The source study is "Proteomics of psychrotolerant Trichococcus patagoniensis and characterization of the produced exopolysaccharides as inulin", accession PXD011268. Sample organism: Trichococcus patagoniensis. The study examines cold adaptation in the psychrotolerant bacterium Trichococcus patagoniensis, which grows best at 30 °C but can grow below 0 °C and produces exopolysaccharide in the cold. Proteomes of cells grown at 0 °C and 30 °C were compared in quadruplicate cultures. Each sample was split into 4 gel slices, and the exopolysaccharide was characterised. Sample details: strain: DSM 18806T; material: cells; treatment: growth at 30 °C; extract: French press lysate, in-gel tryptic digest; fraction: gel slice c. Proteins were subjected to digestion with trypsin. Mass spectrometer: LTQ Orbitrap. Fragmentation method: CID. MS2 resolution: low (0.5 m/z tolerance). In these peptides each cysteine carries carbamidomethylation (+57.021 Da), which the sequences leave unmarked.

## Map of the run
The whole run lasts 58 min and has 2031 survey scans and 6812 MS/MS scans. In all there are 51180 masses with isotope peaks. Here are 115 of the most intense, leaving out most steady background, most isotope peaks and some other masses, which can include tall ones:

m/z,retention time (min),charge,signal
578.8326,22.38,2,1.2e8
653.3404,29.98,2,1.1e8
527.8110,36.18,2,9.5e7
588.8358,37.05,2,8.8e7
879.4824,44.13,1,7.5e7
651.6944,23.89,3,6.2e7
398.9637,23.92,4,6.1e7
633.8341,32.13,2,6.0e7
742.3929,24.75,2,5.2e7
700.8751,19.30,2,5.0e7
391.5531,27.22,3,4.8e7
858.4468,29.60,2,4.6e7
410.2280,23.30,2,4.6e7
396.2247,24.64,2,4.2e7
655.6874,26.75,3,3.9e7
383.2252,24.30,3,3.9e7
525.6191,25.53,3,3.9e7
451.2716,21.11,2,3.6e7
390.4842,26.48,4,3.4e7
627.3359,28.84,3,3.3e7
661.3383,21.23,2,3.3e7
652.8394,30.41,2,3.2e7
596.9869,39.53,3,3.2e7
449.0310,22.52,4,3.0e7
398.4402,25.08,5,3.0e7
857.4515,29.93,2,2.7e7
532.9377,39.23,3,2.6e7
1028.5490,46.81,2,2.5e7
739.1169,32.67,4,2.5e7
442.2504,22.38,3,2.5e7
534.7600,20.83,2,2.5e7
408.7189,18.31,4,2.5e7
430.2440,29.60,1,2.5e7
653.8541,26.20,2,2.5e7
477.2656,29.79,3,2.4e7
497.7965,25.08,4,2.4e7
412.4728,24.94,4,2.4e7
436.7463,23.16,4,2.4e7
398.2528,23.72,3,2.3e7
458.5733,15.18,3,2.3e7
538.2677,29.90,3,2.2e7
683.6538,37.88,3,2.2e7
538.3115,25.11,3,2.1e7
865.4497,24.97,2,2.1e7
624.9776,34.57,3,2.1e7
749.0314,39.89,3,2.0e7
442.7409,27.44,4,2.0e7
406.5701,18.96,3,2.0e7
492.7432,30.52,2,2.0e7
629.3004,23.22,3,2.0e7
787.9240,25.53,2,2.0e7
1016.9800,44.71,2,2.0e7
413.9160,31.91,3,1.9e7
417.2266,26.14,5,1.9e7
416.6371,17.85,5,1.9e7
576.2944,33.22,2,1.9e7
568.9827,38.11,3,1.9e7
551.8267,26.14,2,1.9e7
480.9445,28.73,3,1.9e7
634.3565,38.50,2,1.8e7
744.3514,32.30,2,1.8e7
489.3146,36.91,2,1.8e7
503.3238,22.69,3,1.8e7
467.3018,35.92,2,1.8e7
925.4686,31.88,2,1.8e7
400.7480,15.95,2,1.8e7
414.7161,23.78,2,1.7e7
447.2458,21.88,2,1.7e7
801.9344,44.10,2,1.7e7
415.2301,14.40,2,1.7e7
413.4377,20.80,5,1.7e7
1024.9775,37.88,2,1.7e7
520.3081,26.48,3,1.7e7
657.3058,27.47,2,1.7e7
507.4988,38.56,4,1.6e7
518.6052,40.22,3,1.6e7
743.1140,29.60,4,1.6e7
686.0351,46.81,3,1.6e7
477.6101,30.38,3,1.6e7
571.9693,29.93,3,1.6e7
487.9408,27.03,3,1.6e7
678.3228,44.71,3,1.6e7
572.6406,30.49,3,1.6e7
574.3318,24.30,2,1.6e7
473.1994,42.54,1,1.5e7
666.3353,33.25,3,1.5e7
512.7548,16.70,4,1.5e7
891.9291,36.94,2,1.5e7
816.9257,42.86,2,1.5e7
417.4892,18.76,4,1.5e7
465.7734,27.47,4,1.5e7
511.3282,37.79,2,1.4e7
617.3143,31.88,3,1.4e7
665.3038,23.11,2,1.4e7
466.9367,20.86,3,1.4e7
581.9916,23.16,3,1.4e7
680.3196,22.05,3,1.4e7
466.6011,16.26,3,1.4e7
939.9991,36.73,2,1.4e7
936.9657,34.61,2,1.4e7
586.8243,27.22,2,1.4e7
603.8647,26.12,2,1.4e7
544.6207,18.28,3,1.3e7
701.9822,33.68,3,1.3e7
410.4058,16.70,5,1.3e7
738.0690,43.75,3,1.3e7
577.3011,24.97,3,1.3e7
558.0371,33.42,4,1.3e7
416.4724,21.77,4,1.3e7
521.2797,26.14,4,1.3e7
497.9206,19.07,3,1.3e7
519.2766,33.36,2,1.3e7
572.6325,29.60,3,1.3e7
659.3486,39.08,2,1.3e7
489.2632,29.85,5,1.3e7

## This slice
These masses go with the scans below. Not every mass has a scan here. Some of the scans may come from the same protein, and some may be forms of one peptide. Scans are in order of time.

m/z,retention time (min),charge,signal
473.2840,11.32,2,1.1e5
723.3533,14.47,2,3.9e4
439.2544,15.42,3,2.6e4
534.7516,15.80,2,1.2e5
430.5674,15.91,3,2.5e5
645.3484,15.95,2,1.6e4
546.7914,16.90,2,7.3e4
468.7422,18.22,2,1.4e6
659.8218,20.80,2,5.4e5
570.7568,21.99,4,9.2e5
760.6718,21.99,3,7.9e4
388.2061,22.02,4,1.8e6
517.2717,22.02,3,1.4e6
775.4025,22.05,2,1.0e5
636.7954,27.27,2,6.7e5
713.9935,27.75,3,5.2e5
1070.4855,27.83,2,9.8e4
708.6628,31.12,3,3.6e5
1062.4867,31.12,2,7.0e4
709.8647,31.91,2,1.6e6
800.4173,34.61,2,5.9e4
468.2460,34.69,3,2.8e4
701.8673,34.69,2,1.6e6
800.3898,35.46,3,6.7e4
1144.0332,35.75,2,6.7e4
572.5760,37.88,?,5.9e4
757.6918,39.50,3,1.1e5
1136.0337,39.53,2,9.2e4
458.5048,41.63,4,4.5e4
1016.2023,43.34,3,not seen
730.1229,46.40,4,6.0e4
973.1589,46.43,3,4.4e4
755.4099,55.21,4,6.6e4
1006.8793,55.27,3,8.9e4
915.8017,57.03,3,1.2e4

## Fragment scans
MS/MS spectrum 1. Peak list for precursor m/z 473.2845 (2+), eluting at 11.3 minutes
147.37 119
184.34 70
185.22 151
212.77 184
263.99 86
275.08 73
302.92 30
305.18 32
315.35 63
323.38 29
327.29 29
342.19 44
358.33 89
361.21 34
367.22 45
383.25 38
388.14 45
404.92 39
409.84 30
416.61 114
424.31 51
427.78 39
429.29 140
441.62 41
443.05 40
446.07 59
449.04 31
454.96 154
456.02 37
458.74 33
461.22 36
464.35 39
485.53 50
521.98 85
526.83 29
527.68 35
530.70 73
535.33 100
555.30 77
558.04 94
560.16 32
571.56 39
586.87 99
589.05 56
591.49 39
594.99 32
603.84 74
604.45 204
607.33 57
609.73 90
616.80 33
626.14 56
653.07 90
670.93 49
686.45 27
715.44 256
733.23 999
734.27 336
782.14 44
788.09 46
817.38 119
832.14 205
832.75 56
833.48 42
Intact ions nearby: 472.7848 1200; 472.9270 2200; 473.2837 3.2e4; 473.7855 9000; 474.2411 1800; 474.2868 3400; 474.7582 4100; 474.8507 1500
Match: IVEESLKK
How sure: confident, 99%
Close rivals: none in contention
What each peak is: y2 = 275.08 | y3 = 388.14 | y5 = 604.45 | y6 = 733.23 | y7 = 832.14 | y7^2+ = 416.61 | b2 = 212.77 | b3 = 342.19 | b5 = 558.04 | b6-H2O = 653.07 | y6 iso1 = 734.27

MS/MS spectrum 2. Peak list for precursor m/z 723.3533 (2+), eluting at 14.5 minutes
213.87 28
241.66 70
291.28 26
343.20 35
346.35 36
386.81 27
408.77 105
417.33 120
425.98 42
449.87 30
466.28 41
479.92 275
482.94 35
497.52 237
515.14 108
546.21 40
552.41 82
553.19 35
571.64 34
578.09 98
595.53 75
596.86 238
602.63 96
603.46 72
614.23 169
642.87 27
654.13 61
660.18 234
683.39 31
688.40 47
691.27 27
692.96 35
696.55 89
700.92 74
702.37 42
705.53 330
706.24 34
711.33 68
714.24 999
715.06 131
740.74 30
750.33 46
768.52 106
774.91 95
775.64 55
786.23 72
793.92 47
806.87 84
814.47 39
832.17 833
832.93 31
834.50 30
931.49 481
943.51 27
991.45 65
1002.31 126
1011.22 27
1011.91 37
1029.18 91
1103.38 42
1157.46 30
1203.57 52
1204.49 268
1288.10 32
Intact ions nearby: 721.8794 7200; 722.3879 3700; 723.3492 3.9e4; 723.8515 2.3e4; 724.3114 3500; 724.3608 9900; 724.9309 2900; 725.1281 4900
Match: QITTAVGDGGEAGNR
How sure: confident, 99%
Close rivals: none in contention
What each peak is: y4 = 417.33 | y5 = 546.21 | y7 = 660.18 | y8 = 774.91 | y9 = 832.17 | y10 = 931.49 | y10^2+ = 466.28 | y11 = 1002.31 | y12 = 1103.38 | y12^2+ = 552.41 | y13 = 1204.49 | y13^2+ = 602.63 | b3 = 343.20 | b5 = 515.14 | b6 = 614.23 | b8 = 786.23 | b11 = 1029.18 | b13 = 1157.46 | b4-H2O = 425.98 | b7-NH3 = 654.13 | b11-H2O = 1011.22 | p-H2O^2+ = 714.24

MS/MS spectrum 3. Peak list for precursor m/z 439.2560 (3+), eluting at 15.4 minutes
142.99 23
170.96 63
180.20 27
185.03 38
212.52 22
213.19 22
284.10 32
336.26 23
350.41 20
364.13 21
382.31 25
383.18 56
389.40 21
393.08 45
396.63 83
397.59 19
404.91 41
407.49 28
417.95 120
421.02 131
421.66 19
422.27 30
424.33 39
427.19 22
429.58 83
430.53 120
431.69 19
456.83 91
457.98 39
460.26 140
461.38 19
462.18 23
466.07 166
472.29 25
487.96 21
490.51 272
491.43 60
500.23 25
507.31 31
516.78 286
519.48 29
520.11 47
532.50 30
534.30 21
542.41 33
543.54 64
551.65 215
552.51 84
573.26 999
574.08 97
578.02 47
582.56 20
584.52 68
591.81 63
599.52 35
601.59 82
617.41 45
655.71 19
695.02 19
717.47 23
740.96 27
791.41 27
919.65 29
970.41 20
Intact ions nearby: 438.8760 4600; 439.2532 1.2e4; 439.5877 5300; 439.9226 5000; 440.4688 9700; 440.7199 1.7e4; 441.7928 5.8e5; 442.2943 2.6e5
Match: AVIIATGSYHRK
How sure: fairly confident, 90%
Close rivals: none in contention
What each peak is: y8 = 919.65 | y8^2+ = 460.26 | y9^2+ = 516.78 | y10^2+ = 573.26 | b3 = 284.10 | b10^2+ = 507.31

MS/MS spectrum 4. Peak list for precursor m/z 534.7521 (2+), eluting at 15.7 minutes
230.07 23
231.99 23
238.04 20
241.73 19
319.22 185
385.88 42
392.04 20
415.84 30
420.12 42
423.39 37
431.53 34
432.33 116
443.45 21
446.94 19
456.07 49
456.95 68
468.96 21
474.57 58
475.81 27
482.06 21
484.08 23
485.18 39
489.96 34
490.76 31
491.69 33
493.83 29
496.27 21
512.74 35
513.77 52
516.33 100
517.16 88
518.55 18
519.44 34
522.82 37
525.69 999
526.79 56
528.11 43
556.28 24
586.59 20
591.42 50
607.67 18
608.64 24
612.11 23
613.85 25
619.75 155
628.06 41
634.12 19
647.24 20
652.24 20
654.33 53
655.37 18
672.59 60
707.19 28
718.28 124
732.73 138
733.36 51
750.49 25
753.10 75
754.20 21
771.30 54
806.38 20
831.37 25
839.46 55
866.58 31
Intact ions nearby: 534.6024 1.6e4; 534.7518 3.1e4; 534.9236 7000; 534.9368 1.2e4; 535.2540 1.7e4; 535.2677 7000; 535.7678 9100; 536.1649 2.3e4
Match: QTEDYISGR
How sure: confident, 98%
Close rivals: none in contention
What each peak is: y3 = 319.22 | y4 = 432.33 | y7 = 839.46 | b2 = 230.07 | b6 = 750.49 | b6-NH3 = 733.36 | p-H2O^2+ = 525.69

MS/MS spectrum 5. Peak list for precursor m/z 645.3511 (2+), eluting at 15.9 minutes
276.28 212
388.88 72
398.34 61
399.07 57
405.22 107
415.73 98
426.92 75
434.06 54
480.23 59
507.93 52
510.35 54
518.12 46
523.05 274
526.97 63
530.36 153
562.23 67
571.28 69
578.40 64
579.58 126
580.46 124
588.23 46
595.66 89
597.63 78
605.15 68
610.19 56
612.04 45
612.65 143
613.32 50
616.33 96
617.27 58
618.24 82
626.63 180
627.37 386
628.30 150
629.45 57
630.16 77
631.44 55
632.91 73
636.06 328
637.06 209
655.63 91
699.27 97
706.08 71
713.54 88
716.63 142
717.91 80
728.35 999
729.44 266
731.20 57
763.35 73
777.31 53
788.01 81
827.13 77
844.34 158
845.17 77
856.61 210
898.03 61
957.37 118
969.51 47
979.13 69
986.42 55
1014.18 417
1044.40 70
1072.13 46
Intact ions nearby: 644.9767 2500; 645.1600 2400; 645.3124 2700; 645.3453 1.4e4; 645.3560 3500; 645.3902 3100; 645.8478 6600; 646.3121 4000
Match: MNSTKPIIETR
How sure: confident, 99%
Close rivals: none in contention
What each peak is: y2 = 276.28 | y3 = 405.22 | y4 = 518.12 | y6 = 728.35 | y7 = 856.61 | y8 = 957.37 | y9^2+ = 523.05 | b4 = 434.06 | b5 = 562.23 | y5-H2O = 613.32 | p-H2O^2+ = 636.06 | y6 iso1 = 729.44

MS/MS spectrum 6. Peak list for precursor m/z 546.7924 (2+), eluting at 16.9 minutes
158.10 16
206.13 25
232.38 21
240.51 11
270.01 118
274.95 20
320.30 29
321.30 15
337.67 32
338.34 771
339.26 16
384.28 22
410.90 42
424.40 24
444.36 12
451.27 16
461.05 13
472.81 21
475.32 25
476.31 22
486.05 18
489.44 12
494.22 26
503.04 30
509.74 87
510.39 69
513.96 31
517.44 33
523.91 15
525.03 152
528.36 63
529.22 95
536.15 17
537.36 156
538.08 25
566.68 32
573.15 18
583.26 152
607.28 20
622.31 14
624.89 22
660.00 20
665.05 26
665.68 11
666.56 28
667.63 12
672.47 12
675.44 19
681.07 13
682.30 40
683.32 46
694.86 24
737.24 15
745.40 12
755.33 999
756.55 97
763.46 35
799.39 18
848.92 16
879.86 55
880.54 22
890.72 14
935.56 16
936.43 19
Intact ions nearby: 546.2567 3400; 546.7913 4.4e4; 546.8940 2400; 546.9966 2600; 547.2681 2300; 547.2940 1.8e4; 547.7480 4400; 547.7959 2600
Match: RIVVDGDYR
How sure: fairly confident, 95%
Close rivals: none in contention
What each peak is: y2 = 338.34 | b2 = 270.01 | b5 = 583.26 | b7 = 755.33 | y5-H2O = 607.28 | p-H2O^2+ = 537.36

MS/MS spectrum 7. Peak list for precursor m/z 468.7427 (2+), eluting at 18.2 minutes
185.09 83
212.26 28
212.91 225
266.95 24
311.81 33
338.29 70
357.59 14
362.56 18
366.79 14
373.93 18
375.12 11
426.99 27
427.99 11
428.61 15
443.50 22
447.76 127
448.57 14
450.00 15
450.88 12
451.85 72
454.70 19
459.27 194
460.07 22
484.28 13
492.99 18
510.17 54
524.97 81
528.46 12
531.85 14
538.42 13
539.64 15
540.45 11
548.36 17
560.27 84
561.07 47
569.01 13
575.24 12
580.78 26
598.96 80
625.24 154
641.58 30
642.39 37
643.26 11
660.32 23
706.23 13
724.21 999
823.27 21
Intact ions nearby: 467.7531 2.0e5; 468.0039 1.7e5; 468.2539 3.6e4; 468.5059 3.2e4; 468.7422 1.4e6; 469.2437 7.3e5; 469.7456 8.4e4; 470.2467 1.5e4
Match: IVVDGDYR
How sure: confident, 99%
Close rivals: none in contention
What each peak is: y2 = 338.29 | y4 = 510.17 | y5 = 625.24 | y6 = 724.21 | y7 = 823.27 | b2 = 212.91 | b4 = 426.99 | a2 = 185.09 | b4 iso1 = 427.99

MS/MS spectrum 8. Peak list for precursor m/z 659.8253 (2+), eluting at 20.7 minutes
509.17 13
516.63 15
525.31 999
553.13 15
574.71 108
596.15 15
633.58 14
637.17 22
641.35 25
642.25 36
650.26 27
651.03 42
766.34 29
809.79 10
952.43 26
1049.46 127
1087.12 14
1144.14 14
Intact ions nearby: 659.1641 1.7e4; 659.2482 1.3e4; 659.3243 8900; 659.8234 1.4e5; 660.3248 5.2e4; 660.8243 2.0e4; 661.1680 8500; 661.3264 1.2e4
Match: LGVPGEEQYNGR
How sure: confident, 99%
Close rivals: none in contention
What each peak is: y4 = 509.17 | y5 = 637.17 | y6 = 766.34 | y8 = 952.43 | y9 = 1049.46 | y9^2+ = 525.31 | y10^2+ = 574.71 | b6 = 553.13

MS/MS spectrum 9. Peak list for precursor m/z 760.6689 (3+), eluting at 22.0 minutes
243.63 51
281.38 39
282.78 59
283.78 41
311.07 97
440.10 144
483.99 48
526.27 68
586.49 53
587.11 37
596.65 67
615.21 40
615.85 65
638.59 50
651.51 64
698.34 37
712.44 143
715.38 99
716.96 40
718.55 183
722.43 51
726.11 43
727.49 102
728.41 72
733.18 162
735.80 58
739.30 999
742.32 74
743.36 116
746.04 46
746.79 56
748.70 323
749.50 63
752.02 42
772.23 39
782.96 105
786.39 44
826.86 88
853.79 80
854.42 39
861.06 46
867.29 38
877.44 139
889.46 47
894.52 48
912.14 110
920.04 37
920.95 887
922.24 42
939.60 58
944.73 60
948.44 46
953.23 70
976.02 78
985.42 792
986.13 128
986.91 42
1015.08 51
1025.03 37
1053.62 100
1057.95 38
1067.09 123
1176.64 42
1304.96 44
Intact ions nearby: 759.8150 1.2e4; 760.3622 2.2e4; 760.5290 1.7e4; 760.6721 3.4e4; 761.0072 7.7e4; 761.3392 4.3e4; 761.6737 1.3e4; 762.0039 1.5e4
Match: M(ox)YESTM(ox)QFGAEHVYGDVKR
How sure: fairly confident, 90%
Close rivals: none in contention
What each peak is: y11^2+ = 615.85 | y14^2+ = 826.86 | y15^2+ = 877.44 | y16^2+ = 920.95 | y17^2+ = 985.42 | y18^2+ = 1067.09 | b2 = 311.07 | b3 = 440.10 | b13^2+ = 772.23 | b14^2+ = 853.79 | b18^2+ = 1053.62 | y16-H2O^2+ = 912.14

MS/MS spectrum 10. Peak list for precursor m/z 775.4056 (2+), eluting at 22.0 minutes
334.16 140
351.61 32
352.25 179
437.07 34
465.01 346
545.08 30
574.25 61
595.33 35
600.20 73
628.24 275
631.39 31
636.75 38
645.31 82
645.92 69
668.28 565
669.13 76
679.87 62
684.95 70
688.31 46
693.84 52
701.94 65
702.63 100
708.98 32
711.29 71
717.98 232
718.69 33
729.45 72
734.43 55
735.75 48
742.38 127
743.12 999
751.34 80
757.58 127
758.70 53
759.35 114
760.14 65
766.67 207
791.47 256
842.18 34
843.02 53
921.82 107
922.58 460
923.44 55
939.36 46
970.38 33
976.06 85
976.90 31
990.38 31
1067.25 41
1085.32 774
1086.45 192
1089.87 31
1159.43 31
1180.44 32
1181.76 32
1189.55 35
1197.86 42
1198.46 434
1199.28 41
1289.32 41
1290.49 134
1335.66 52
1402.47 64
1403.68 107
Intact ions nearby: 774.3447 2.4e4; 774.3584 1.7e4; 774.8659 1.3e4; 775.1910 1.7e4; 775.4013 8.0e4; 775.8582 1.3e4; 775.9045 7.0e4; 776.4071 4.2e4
Match: DVHLYYGKNEALK
How sure: confident, 99%
Close rivals: none in contention
What each peak is: y5 = 574.25 | y6^2+ = 351.61 | y7 = 759.35 | y8 = 922.58 | y9 = 1085.32 | y10 = 1198.46 | y11 = 1335.66 | y11^2+ = 668.28 | y12^2+ = 717.98 | b3 = 352.25 | b4 = 465.01 | b5 = 628.24 | b6 = 791.47 | b11 = 1290.49 | b12 = 1403.68 | y7-NH3 = 742.38 | y10-H2O = 1180.44 | b3-H2O = 334.16 | a4 = 437.07 | a5 = 600.20 | y6 or b12^2+ = 702.63 | p-H2O^2+ = 766.67 | y8 iso1 = 923.44 | y9 iso1 = 1086.45 | y10 iso1 = 1199.28

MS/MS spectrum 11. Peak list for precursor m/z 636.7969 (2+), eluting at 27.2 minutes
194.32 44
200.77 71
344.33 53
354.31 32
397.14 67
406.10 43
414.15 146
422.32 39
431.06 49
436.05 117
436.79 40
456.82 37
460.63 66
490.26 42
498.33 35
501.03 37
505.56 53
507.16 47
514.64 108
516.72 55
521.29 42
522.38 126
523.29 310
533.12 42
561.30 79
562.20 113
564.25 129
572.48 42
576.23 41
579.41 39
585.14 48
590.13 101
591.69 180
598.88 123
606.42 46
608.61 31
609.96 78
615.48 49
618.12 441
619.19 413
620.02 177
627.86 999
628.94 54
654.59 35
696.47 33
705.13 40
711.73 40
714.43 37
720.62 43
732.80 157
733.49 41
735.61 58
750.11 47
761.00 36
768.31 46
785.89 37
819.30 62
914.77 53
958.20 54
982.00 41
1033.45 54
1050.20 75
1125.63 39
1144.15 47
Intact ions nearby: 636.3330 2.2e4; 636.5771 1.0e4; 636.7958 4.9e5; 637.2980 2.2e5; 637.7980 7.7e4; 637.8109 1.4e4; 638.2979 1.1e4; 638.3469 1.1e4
Match: QTEDYISGRFG
How sure: confident, 99%
Close rivals: none in contention
What each peak is: y4 = 436.05 | y5 = 523.29 | y9^2+ = 522.38 | b6 = 750.11 | b9 = 1050.20 | b7-H2O = 819.30 | b9-NH3 = 1033.45 | b10-H2O^2+ = 590.13 | p-H2O^2+ = 627.86

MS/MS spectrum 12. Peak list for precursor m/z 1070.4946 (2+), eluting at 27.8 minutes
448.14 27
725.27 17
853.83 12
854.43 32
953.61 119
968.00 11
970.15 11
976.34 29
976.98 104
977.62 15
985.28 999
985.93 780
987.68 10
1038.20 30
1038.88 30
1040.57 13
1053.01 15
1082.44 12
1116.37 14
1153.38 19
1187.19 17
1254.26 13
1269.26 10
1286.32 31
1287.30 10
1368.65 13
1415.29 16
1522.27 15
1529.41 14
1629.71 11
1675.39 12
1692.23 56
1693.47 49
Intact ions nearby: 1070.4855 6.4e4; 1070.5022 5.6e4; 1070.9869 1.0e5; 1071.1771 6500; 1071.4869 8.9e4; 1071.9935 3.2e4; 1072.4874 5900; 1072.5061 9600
Match: GIPGGEM(ox)NNTAEVENYPGFK
How sure: confident, 99%
Close rivals: none in contention
What each peak is: y4 = 448.14 | y6 = 725.27 | y7 = 854.43 | y8 = 953.61 | y18^2+ = 985.28 | b13 = 1286.32 | b16 = 1692.23 | y18-H2O^2+ = 976.34 | b13 iso1 = 1287.30

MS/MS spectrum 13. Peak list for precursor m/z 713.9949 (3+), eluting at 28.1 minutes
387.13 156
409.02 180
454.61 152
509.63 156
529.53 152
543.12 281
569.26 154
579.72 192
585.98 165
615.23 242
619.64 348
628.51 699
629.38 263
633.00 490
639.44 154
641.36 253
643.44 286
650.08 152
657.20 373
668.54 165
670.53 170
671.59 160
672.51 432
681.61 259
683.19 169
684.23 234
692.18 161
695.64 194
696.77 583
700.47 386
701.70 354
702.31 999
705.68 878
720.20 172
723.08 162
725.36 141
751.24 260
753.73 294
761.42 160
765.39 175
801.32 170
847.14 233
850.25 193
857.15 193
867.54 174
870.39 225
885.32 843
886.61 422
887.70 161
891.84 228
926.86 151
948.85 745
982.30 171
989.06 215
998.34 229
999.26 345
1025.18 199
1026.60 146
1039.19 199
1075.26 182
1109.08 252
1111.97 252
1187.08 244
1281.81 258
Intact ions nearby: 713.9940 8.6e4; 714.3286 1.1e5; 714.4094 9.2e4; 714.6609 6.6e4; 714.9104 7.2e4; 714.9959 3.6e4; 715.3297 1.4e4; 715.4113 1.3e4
Match: GIPGGEM(ox)NNTAEVENYPGFK
How sure: tentative, 60%
Close rivals: none in contention
What each peak is: y6 = 725.36 | b15^2+ = 765.39 | b16^2+ = 847.14 | b17-H2O^2+ or b9 = 886.61

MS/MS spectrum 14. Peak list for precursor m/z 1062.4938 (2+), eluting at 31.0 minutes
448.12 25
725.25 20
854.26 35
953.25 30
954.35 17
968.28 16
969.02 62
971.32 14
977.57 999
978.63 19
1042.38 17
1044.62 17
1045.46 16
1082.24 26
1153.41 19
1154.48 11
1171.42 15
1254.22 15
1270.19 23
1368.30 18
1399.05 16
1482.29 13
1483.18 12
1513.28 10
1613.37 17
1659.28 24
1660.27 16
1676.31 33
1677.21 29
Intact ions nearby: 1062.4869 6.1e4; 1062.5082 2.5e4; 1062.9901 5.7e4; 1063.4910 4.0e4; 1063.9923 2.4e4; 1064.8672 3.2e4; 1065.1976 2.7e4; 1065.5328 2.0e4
Against scan 12, the neutral mass is about 16.00 Da lighter. The peaks in common include scan 12's y4, y6 and y7. Moved by the same mass, divided by the ion's charge: scan 12's b13 to 1270.19, y18^2+ to 977.57.
Match: GIPGGEMNNTAEVENYPGFK
How sure: confident, 99%
Close rivals: none in contention
What each peak is: y4 = 448.12 | y6 = 725.25 | y7 = 854.26 | y9 = 1082.24 | y18^2+ = 977.57 | b10 = 971.32 | b11 = 1042.38 | b12 = 1171.42 | b13 = 1270.19

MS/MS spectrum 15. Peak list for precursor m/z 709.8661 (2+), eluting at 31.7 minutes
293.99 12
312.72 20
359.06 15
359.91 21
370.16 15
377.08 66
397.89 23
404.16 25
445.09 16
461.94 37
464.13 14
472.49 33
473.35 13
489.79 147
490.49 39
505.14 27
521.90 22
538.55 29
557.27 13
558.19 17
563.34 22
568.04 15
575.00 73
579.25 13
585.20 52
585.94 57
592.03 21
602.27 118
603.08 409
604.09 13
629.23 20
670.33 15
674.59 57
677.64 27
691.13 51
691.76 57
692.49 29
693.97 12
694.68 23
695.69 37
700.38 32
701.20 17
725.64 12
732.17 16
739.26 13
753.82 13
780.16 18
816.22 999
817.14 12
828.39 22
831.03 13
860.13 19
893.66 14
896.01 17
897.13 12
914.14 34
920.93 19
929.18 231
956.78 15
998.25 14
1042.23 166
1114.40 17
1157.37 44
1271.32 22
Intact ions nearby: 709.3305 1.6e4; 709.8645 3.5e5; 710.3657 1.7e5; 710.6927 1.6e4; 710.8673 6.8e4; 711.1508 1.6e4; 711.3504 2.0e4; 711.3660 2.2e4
Match: M(ox)NDLIPDVTVTGK
How sure: confident, 99%
Close rivals: none in contention
What each peak is: y4 = 404.16 | y5 = 505.14 | y8 = 816.22 | y9 = 929.18 | y10 = 1042.23 | y10^2+ = 521.90 | y11 = 1157.37 | y12 = 1271.32 | b3 = 377.08 | b4 = 489.79 | b5 = 603.08 | b8 = 914.14 | b3-NH3 = 359.91 | b5-H2O = 585.20 | b5-NH3 = 585.94 | a4 = 461.94 | a5 = 575.00 | b5 iso1 = 604.09 | y8 iso1 = 817.14

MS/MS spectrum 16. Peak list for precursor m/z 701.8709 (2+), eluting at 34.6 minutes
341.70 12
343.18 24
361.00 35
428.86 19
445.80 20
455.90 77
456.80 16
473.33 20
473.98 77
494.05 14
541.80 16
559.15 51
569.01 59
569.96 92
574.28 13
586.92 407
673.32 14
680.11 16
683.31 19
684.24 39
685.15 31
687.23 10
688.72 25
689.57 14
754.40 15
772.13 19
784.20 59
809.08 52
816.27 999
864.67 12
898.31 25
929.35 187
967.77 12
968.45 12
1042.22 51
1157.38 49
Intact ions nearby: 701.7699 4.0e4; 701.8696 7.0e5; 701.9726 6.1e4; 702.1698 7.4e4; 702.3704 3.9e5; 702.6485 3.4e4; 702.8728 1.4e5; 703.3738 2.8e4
Against scan 15, the neutral mass is about 15.99 Da lighter. Shared peaks include scan 15's y8, y9 and y11. Shifted by that mass: that scan's b3 to 361.00, b4 to 473.98, b5 to 586.92, b8 to 898.31.
Match: MNDLIPDVTVTGK
How sure: confident, 99%
Close rivals: none in contention
What each peak is: y8 = 816.27 | y9 = 929.35 | y11 = 1157.38 | b3 = 361.00 | b4 = 473.98 | b5 = 586.92 | b6 = 684.24 | b8 = 898.31 | b4-H2O = 455.90 | b5-H2O = 569.01 | b5-NH3 = 569.96 | a5 = 559.15 | b4-H2O iso1 = 456.80

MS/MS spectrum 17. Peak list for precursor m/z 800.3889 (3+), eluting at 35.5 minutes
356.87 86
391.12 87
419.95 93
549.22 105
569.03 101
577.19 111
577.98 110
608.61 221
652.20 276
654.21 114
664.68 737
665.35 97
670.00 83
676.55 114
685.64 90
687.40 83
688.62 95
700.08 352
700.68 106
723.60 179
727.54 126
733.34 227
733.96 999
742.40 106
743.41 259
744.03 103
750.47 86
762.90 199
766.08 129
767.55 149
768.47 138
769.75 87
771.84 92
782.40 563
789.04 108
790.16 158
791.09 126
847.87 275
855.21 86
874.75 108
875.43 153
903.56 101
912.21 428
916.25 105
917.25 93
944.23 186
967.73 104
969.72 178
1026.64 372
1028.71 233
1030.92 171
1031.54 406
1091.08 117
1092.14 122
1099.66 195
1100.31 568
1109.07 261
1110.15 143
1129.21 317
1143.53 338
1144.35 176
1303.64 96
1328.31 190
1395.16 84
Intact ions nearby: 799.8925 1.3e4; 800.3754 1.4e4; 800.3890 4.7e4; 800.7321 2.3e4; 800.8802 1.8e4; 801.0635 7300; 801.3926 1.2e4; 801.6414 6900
Match: ISFNDQDIYSPQMDTVELRK
How sure: confident, 99%
Close rivals: none in contention
What each peak is: y11 = 1303.64 | y11^2+ = 652.20 | y14^2+ = 847.87 | y15^2+ = 912.21 | y16^2+ = 969.72 | y17^2+ = 1026.64 | y18^2+ = 1100.31 | y19^2+ = 1143.53 | y19^3+ = 762.90 | b5 = 577.19 | y6-H2O = 727.54 | b6-H2O = 687.40 | y15^3+ or y10^2+ = 608.61 | y12^2+ or y18^3+ = 733.96

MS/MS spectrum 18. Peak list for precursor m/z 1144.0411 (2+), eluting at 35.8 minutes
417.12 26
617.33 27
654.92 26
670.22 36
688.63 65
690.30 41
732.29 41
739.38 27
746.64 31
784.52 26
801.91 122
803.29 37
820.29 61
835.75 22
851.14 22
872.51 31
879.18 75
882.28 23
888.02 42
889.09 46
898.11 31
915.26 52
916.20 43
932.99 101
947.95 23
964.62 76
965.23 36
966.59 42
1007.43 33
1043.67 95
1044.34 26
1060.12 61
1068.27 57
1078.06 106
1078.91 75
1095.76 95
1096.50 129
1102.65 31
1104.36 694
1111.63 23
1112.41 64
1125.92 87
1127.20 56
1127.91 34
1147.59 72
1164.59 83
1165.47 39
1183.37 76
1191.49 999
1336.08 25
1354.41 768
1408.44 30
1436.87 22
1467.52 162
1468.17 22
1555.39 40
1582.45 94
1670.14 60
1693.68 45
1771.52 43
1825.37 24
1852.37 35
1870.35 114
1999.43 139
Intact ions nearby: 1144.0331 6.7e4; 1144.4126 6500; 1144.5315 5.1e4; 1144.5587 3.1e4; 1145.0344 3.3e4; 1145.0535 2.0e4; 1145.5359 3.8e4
Match: ISFNDQDIYSPQM(ox)DTVELR
How sure: confident, 99%
Close rivals: none in contention
What each peak is: y3 = 417.12 | y5 = 617.33 | y6 = 732.29 | y7 = 879.18 | y8 = 1007.43 | y9 = 1104.36 | y10 = 1191.49 | y11 = 1354.41 | y12 = 1467.52 | y13 = 1582.45 | y17^2+ = 1043.67 | b7 = 820.29 | b8 = 932.99 | b9 = 1096.50 | b10 = 1183.37 | b12 = 1408.44 | b13 = 1555.39 | b15 = 1771.52 | b16 = 1870.35 | b17 = 1999.43 | y14-NH3 = 1693.68 | b7-H2O = 801.91 | b7-NH3 = 803.29 | b8-H2O = 915.26 | a9 = 1068.27 | b9-H2O or y18-H2O^2+ = 1078.06

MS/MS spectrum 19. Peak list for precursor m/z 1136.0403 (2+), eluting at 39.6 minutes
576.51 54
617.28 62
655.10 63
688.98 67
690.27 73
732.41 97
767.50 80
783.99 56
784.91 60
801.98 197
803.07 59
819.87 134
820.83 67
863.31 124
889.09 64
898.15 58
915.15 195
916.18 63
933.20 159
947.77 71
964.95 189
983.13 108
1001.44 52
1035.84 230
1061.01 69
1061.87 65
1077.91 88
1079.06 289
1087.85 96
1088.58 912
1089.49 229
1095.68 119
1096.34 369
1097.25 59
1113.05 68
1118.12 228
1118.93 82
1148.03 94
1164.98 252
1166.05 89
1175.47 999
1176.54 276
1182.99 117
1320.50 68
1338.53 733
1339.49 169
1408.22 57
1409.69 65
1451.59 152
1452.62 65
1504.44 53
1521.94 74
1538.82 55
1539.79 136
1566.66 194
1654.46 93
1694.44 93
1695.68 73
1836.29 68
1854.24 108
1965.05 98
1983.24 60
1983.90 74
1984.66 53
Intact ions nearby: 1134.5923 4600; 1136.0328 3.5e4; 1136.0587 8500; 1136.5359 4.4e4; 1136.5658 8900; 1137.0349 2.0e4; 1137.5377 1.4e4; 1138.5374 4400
Against scan 18, this peptide measures about 16.00 Da lighter. Shared peaks include scan 18's b8, b9, y5 and y6. Shifted by that mass: that scan's b17 to 1983.90, y7 to 863.31, y9 to 1088.58, y10 to 1175.47, y11 to 1338.53.
Match: ISFNDQDIYSPQMDTVELR
How sure: confident, 99%
Close rivals: none in contention
What each peak is: y5 = 617.28 | y6 = 732.41 | y7 = 863.31 | y9 = 1088.58 | y10 = 1175.47 | y11 = 1338.53 | y12 = 1451.59 | y13 = 1566.66 | y13^2+ = 783.99 | y17^2+ = 1035.84 | b8 = 933.20 | b9 = 1096.34 | b14 = 1654.46 | b17 = 1983.90 | y11-H2O = 1320.50 | y9 iso1 = 1089.49 | b9 iso1 = 1097.25 | y10 iso1 = 1176.54 | y11 iso1 = 1339.49 | y12 iso1 = 1452.62

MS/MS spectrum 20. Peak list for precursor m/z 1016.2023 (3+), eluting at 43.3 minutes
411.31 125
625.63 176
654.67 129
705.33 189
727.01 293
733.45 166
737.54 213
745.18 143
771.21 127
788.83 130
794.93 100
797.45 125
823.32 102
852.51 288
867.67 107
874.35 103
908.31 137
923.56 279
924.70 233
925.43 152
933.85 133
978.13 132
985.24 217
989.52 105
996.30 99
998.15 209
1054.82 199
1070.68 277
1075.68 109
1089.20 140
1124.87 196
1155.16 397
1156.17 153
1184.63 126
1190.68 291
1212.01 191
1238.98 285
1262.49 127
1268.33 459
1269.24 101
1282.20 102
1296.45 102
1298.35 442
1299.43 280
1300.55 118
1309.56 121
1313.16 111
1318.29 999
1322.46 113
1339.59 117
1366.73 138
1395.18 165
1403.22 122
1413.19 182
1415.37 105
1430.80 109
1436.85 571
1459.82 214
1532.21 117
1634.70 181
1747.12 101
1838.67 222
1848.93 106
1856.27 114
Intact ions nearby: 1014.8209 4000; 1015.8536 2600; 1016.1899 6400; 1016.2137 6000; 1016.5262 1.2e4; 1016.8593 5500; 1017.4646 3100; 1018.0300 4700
Match: KLAVVGGGDSAVEEGTYLTQFADVNIVHR with an M+1 precursor
How sure: fairly confident, 95%
Close rivals: none in contention
What each peak is: y3 = 411.31 | y6 = 737.54 | y7 = 852.51 | y8 = 923.56 | y9 = 1070.68 | y15^2+ = 867.67 | y24^2+ = 1268.33 | b7 = 625.63 | b9 = 797.45 | b12 = 1054.82 | b18 = 1747.12 | b18^2+ = 874.35 | b23^2+ = 1155.16 | b16-H2O^2+ = 727.01 | y13^2+ or y21^3+ = 788.83

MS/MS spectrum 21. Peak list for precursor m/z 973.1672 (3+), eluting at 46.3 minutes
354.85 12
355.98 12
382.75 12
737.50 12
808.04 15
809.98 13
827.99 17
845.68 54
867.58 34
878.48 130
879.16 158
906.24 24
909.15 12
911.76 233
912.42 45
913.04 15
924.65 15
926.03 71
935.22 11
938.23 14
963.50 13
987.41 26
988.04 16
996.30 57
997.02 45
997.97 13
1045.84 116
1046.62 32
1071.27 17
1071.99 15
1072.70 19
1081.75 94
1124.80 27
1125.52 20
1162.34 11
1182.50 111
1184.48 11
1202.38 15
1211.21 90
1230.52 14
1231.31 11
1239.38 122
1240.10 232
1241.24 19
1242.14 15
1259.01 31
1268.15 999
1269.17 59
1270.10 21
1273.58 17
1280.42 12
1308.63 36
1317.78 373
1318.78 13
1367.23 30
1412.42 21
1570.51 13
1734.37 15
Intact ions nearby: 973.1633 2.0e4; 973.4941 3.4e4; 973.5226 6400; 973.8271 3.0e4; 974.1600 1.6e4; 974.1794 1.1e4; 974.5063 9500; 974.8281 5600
Match: LAVVGGGDSAVEEGTYLTQFADVNIVHR
How sure: confident, 99%
Close rivals: none in contention
What each peak is: y15^2+ = 867.58 | y17^2+ = 996.30 | y18^2+ = 1045.84 | y19^2+ = 1081.75 | y20^2+ = 1125.52 | y21^2+ = 1182.50 | y22^2+ = 1211.21 | y23^2+ = 1239.38 | y24^2+ = 1268.15 | y25^2+ = 1317.78 | y25^3+ = 879.16 | y26^2+ = 1367.23 | y26^3+ = 911.76 | y17-H2O^2+ = 987.41 | y24-H2O^2+ = 1259.01 | y25-H2O^2+ = 1308.63

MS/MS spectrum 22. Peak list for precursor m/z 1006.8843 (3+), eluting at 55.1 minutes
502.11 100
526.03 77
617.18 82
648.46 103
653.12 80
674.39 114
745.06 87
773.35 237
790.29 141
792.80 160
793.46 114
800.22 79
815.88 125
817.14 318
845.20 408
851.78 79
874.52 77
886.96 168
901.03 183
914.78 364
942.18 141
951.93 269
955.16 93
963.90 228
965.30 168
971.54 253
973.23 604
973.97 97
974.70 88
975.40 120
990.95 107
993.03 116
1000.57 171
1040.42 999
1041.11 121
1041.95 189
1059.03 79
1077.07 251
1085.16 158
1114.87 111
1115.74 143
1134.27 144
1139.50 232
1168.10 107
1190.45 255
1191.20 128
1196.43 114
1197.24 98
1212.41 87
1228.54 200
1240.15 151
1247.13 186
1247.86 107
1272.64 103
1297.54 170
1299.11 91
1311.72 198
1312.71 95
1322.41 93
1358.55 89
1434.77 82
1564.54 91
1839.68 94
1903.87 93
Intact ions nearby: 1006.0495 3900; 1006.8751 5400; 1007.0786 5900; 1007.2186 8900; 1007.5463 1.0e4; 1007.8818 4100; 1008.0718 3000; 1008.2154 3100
Match: VLAIEPEVILLDEPTSALDPISSAQIER
How sure: fairly confident, 90%
Close rivals: none in contention
What each peak is: y7 = 790.29 | y9 = 1000.57 | y11 = 1228.54 | y15^2+ = 792.80 | y17^2+ = 914.78 | y18^2+ = 971.54 | y21^2+ = 1134.27 | y23^2+ = 1247.13 | y24^2+ = 1311.72 | b5 = 526.03 | b12^2+ = 653.12 | b13 = 1434.77 | b15^2+ = 817.14 | b18 = 1903.87 | b20^2+ = 1059.03 | b26^2+ = 1358.55 | y7-NH3 = 773.35 | b17-H2O^2+ = 886.96

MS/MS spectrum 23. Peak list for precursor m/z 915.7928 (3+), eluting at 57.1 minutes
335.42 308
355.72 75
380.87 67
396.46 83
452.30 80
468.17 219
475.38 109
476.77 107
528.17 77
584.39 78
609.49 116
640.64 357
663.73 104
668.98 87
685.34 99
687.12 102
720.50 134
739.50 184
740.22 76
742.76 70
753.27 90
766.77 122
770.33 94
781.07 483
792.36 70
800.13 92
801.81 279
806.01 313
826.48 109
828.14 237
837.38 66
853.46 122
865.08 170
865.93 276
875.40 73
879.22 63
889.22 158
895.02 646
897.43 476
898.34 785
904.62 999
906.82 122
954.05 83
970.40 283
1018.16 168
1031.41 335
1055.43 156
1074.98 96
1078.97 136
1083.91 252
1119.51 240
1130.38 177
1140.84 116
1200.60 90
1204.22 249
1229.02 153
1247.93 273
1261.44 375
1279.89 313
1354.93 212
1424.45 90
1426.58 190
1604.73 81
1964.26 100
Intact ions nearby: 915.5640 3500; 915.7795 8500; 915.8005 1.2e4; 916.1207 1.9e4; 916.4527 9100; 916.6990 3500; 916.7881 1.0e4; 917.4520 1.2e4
Match: VGM(ox)VFQQPNPFPFSVFDNVAYGLR
How sure: tentative, 60%
Close rivals: none in contention
What each peak is: y7 = 792.36 | y9^2+ = 528.17 | y13^2+ = 742.76 | y15^2+ = 865.08 | y17^2+ = 970.40 | b8^2+ = 452.30 | b11 = 1261.44 | b13^2+ = 753.27 | b19^2+ = 1083.91 | b20^2+ = 1119.51 | y12-H2O^2+ = 685.34 | b15-H2O^2+ = 837.38 | b19-H2O^2+ = 1074.98 | a8 = 875.40

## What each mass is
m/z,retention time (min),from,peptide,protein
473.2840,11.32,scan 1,IVEESLKK,Phosphate ABC transporter ATP-binding protein (PhoT family) (A0A2T5IMF9)
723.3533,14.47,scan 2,QITTAVGDGGEAGNR,Thioredoxin reductase (A0A2T5IMF8)
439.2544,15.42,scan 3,AVIIATGSYHRK,Thioredoxin reductase (A0A2T5IMF8)
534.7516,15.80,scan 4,QTEDYISGR,Phosphate ABC transporter ATP-binding protein (PhoT family) (A0A2T5IMF9)
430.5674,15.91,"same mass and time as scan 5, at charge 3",MNSTKPIIETR,Phosphate ABC transporter ATP-binding protein (PhoT family) (A0A2T5IMF9)
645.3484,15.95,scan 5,MNSTKPIIETR,Phosphate ABC transporter ATP-binding protein (PhoT family) (A0A2T5IMF9)
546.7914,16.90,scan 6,RIVVDGDYR,Thioredoxin reductase (A0A2T5IMF8)
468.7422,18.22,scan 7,IVVDGDYR,Thioredoxin reductase (A0A2T5IMF8)
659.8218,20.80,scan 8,LGVPGEEQYNGR,Thioredoxin reductase (A0A2T5IMF8)
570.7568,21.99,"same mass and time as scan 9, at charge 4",M(ox)YESTM(ox)QFGAEHVYGDVKR,Thioredoxin reductase (A0A2T5IMF8)
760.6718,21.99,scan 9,M(ox)YESTM(ox)QFGAEHVYGDVKR,Thioredoxin reductase (A0A2T5IMF8)
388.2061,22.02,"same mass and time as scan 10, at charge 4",DVHLYYGKNEALK,Phosphate ABC transporter ATP-binding protein (PhoT family) (A0A2T5IMF9)
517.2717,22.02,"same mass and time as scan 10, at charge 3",DVHLYYGKNEALK,Phosphate ABC transporter ATP-binding protein (PhoT family) (A0A2T5IMF9)
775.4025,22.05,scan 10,DVHLYYGKNEALK,Phosphate ABC transporter ATP-binding protein (PhoT family) (A0A2T5IMF9)
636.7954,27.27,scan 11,QTEDYISGRFG,Phosphate ABC transporter ATP-binding protein (PhoT family) (A0A2T5IMF9)
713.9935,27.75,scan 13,GIPGGEM(ox)NNTAEVENYPGFK (uncertain),"Thioredoxin reductase (A0A2T5IMF8), if the peptide is right"
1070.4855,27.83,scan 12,GIPGGEM(ox)NNTAEVENYPGFK,Thioredoxin reductase (A0A2T5IMF8)
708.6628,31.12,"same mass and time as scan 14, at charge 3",GIPGGEMNNTAEVENYPGFK,Thioredoxin reductase (A0A2T5IMF8)
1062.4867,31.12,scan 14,GIPGGEMNNTAEVENYPGFK,Thioredoxin reductase (A0A2T5IMF8)
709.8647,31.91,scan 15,M(ox)NDLIPDVTVTGK,Phosphate ABC transporter ATP-binding protein (PhoT family) (A0A2T5IMF9)
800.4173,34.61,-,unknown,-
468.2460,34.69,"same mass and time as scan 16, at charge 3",MNDLIPDVTVTGK,Phosphate ABC transporter ATP-binding protein (PhoT family) (A0A2T5IMF9)
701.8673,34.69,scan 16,MNDLIPDVTVTGK,Phosphate ABC transporter ATP-binding protein (PhoT family) (A0A2T5IMF9)
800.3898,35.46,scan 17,ISFNDQDIYSPQMDTVELRK,Phosphate ABC transporter ATP-binding protein (PhoT family) (A0A2T5IMF9)
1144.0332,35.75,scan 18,ISFNDQDIYSPQM(ox)DTVELR,Phosphate ABC transporter ATP-binding protein (PhoT family) (A0A2T5IMF9)
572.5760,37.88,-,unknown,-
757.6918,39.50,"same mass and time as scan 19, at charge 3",ISFNDQDIYSPQMDTVELR,Phosphate ABC transporter ATP-binding protein (PhoT family) (A0A2T5IMF9)
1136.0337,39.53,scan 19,ISFNDQDIYSPQMDTVELR,Phosphate ABC transporter ATP-binding protein (PhoT family) (A0A2T5IMF9)
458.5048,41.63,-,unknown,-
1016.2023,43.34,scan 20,KLAVVGGGDSAVEEGTYLTQFADVNIVHR with an M+1 precursor,Thioredoxin reductase (A0A2T5IMF8)
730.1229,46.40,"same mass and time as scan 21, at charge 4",LAVVGGGDSAVEEGTYLTQFADVNIVHR,Thioredoxin reductase (A0A2T5IMF8)
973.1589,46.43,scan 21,LAVVGGGDSAVEEGTYLTQFADVNIVHR,Thioredoxin reductase (A0A2T5IMF8)
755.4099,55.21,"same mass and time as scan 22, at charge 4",VLAIEPEVILLDEPTSALDPISSAQIER,Phosphate ABC transporter ATP-binding protein (PhoT family) (A0A2T5IMF9)
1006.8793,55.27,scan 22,VLAIEPEVILLDEPTSALDPISSAQIER,Phosphate ABC transporter ATP-binding protein (PhoT family) (A0A2T5IMF9)
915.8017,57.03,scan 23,VGM(ox)VFQQPNPFPFSVFDNVAYGLR (uncertain),"Phosphate ABC transporter ATP-binding protein (PhoT family) (A0A2T5IMF9), if the peptide is right"

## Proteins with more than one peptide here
- Scans 1, 4, 5, 10, 11, 15, 16, 17, 18, 19 and 22: 9 peptides of Phosphate ABC transporter ATP-binding protein (PhoT family) (C8U37_106144, A0A2T5IMF9). These scans cover residues 1-24, 56-88, 126-133, 164-191 and 244-254 of its 254 residues. Scan 23 may belong here too.
- Scans 2, 3, 6, 7, 8, 9, 12, 14, 20 and 21: 9 peptides of Thioredoxin reductase (C8U37_106132, A0A2T5IMF8). These scans cover residues 39-58, 69-95, 108-131, 148-176 and 286-300 of its 323 residues. Scan 13 may belong here too.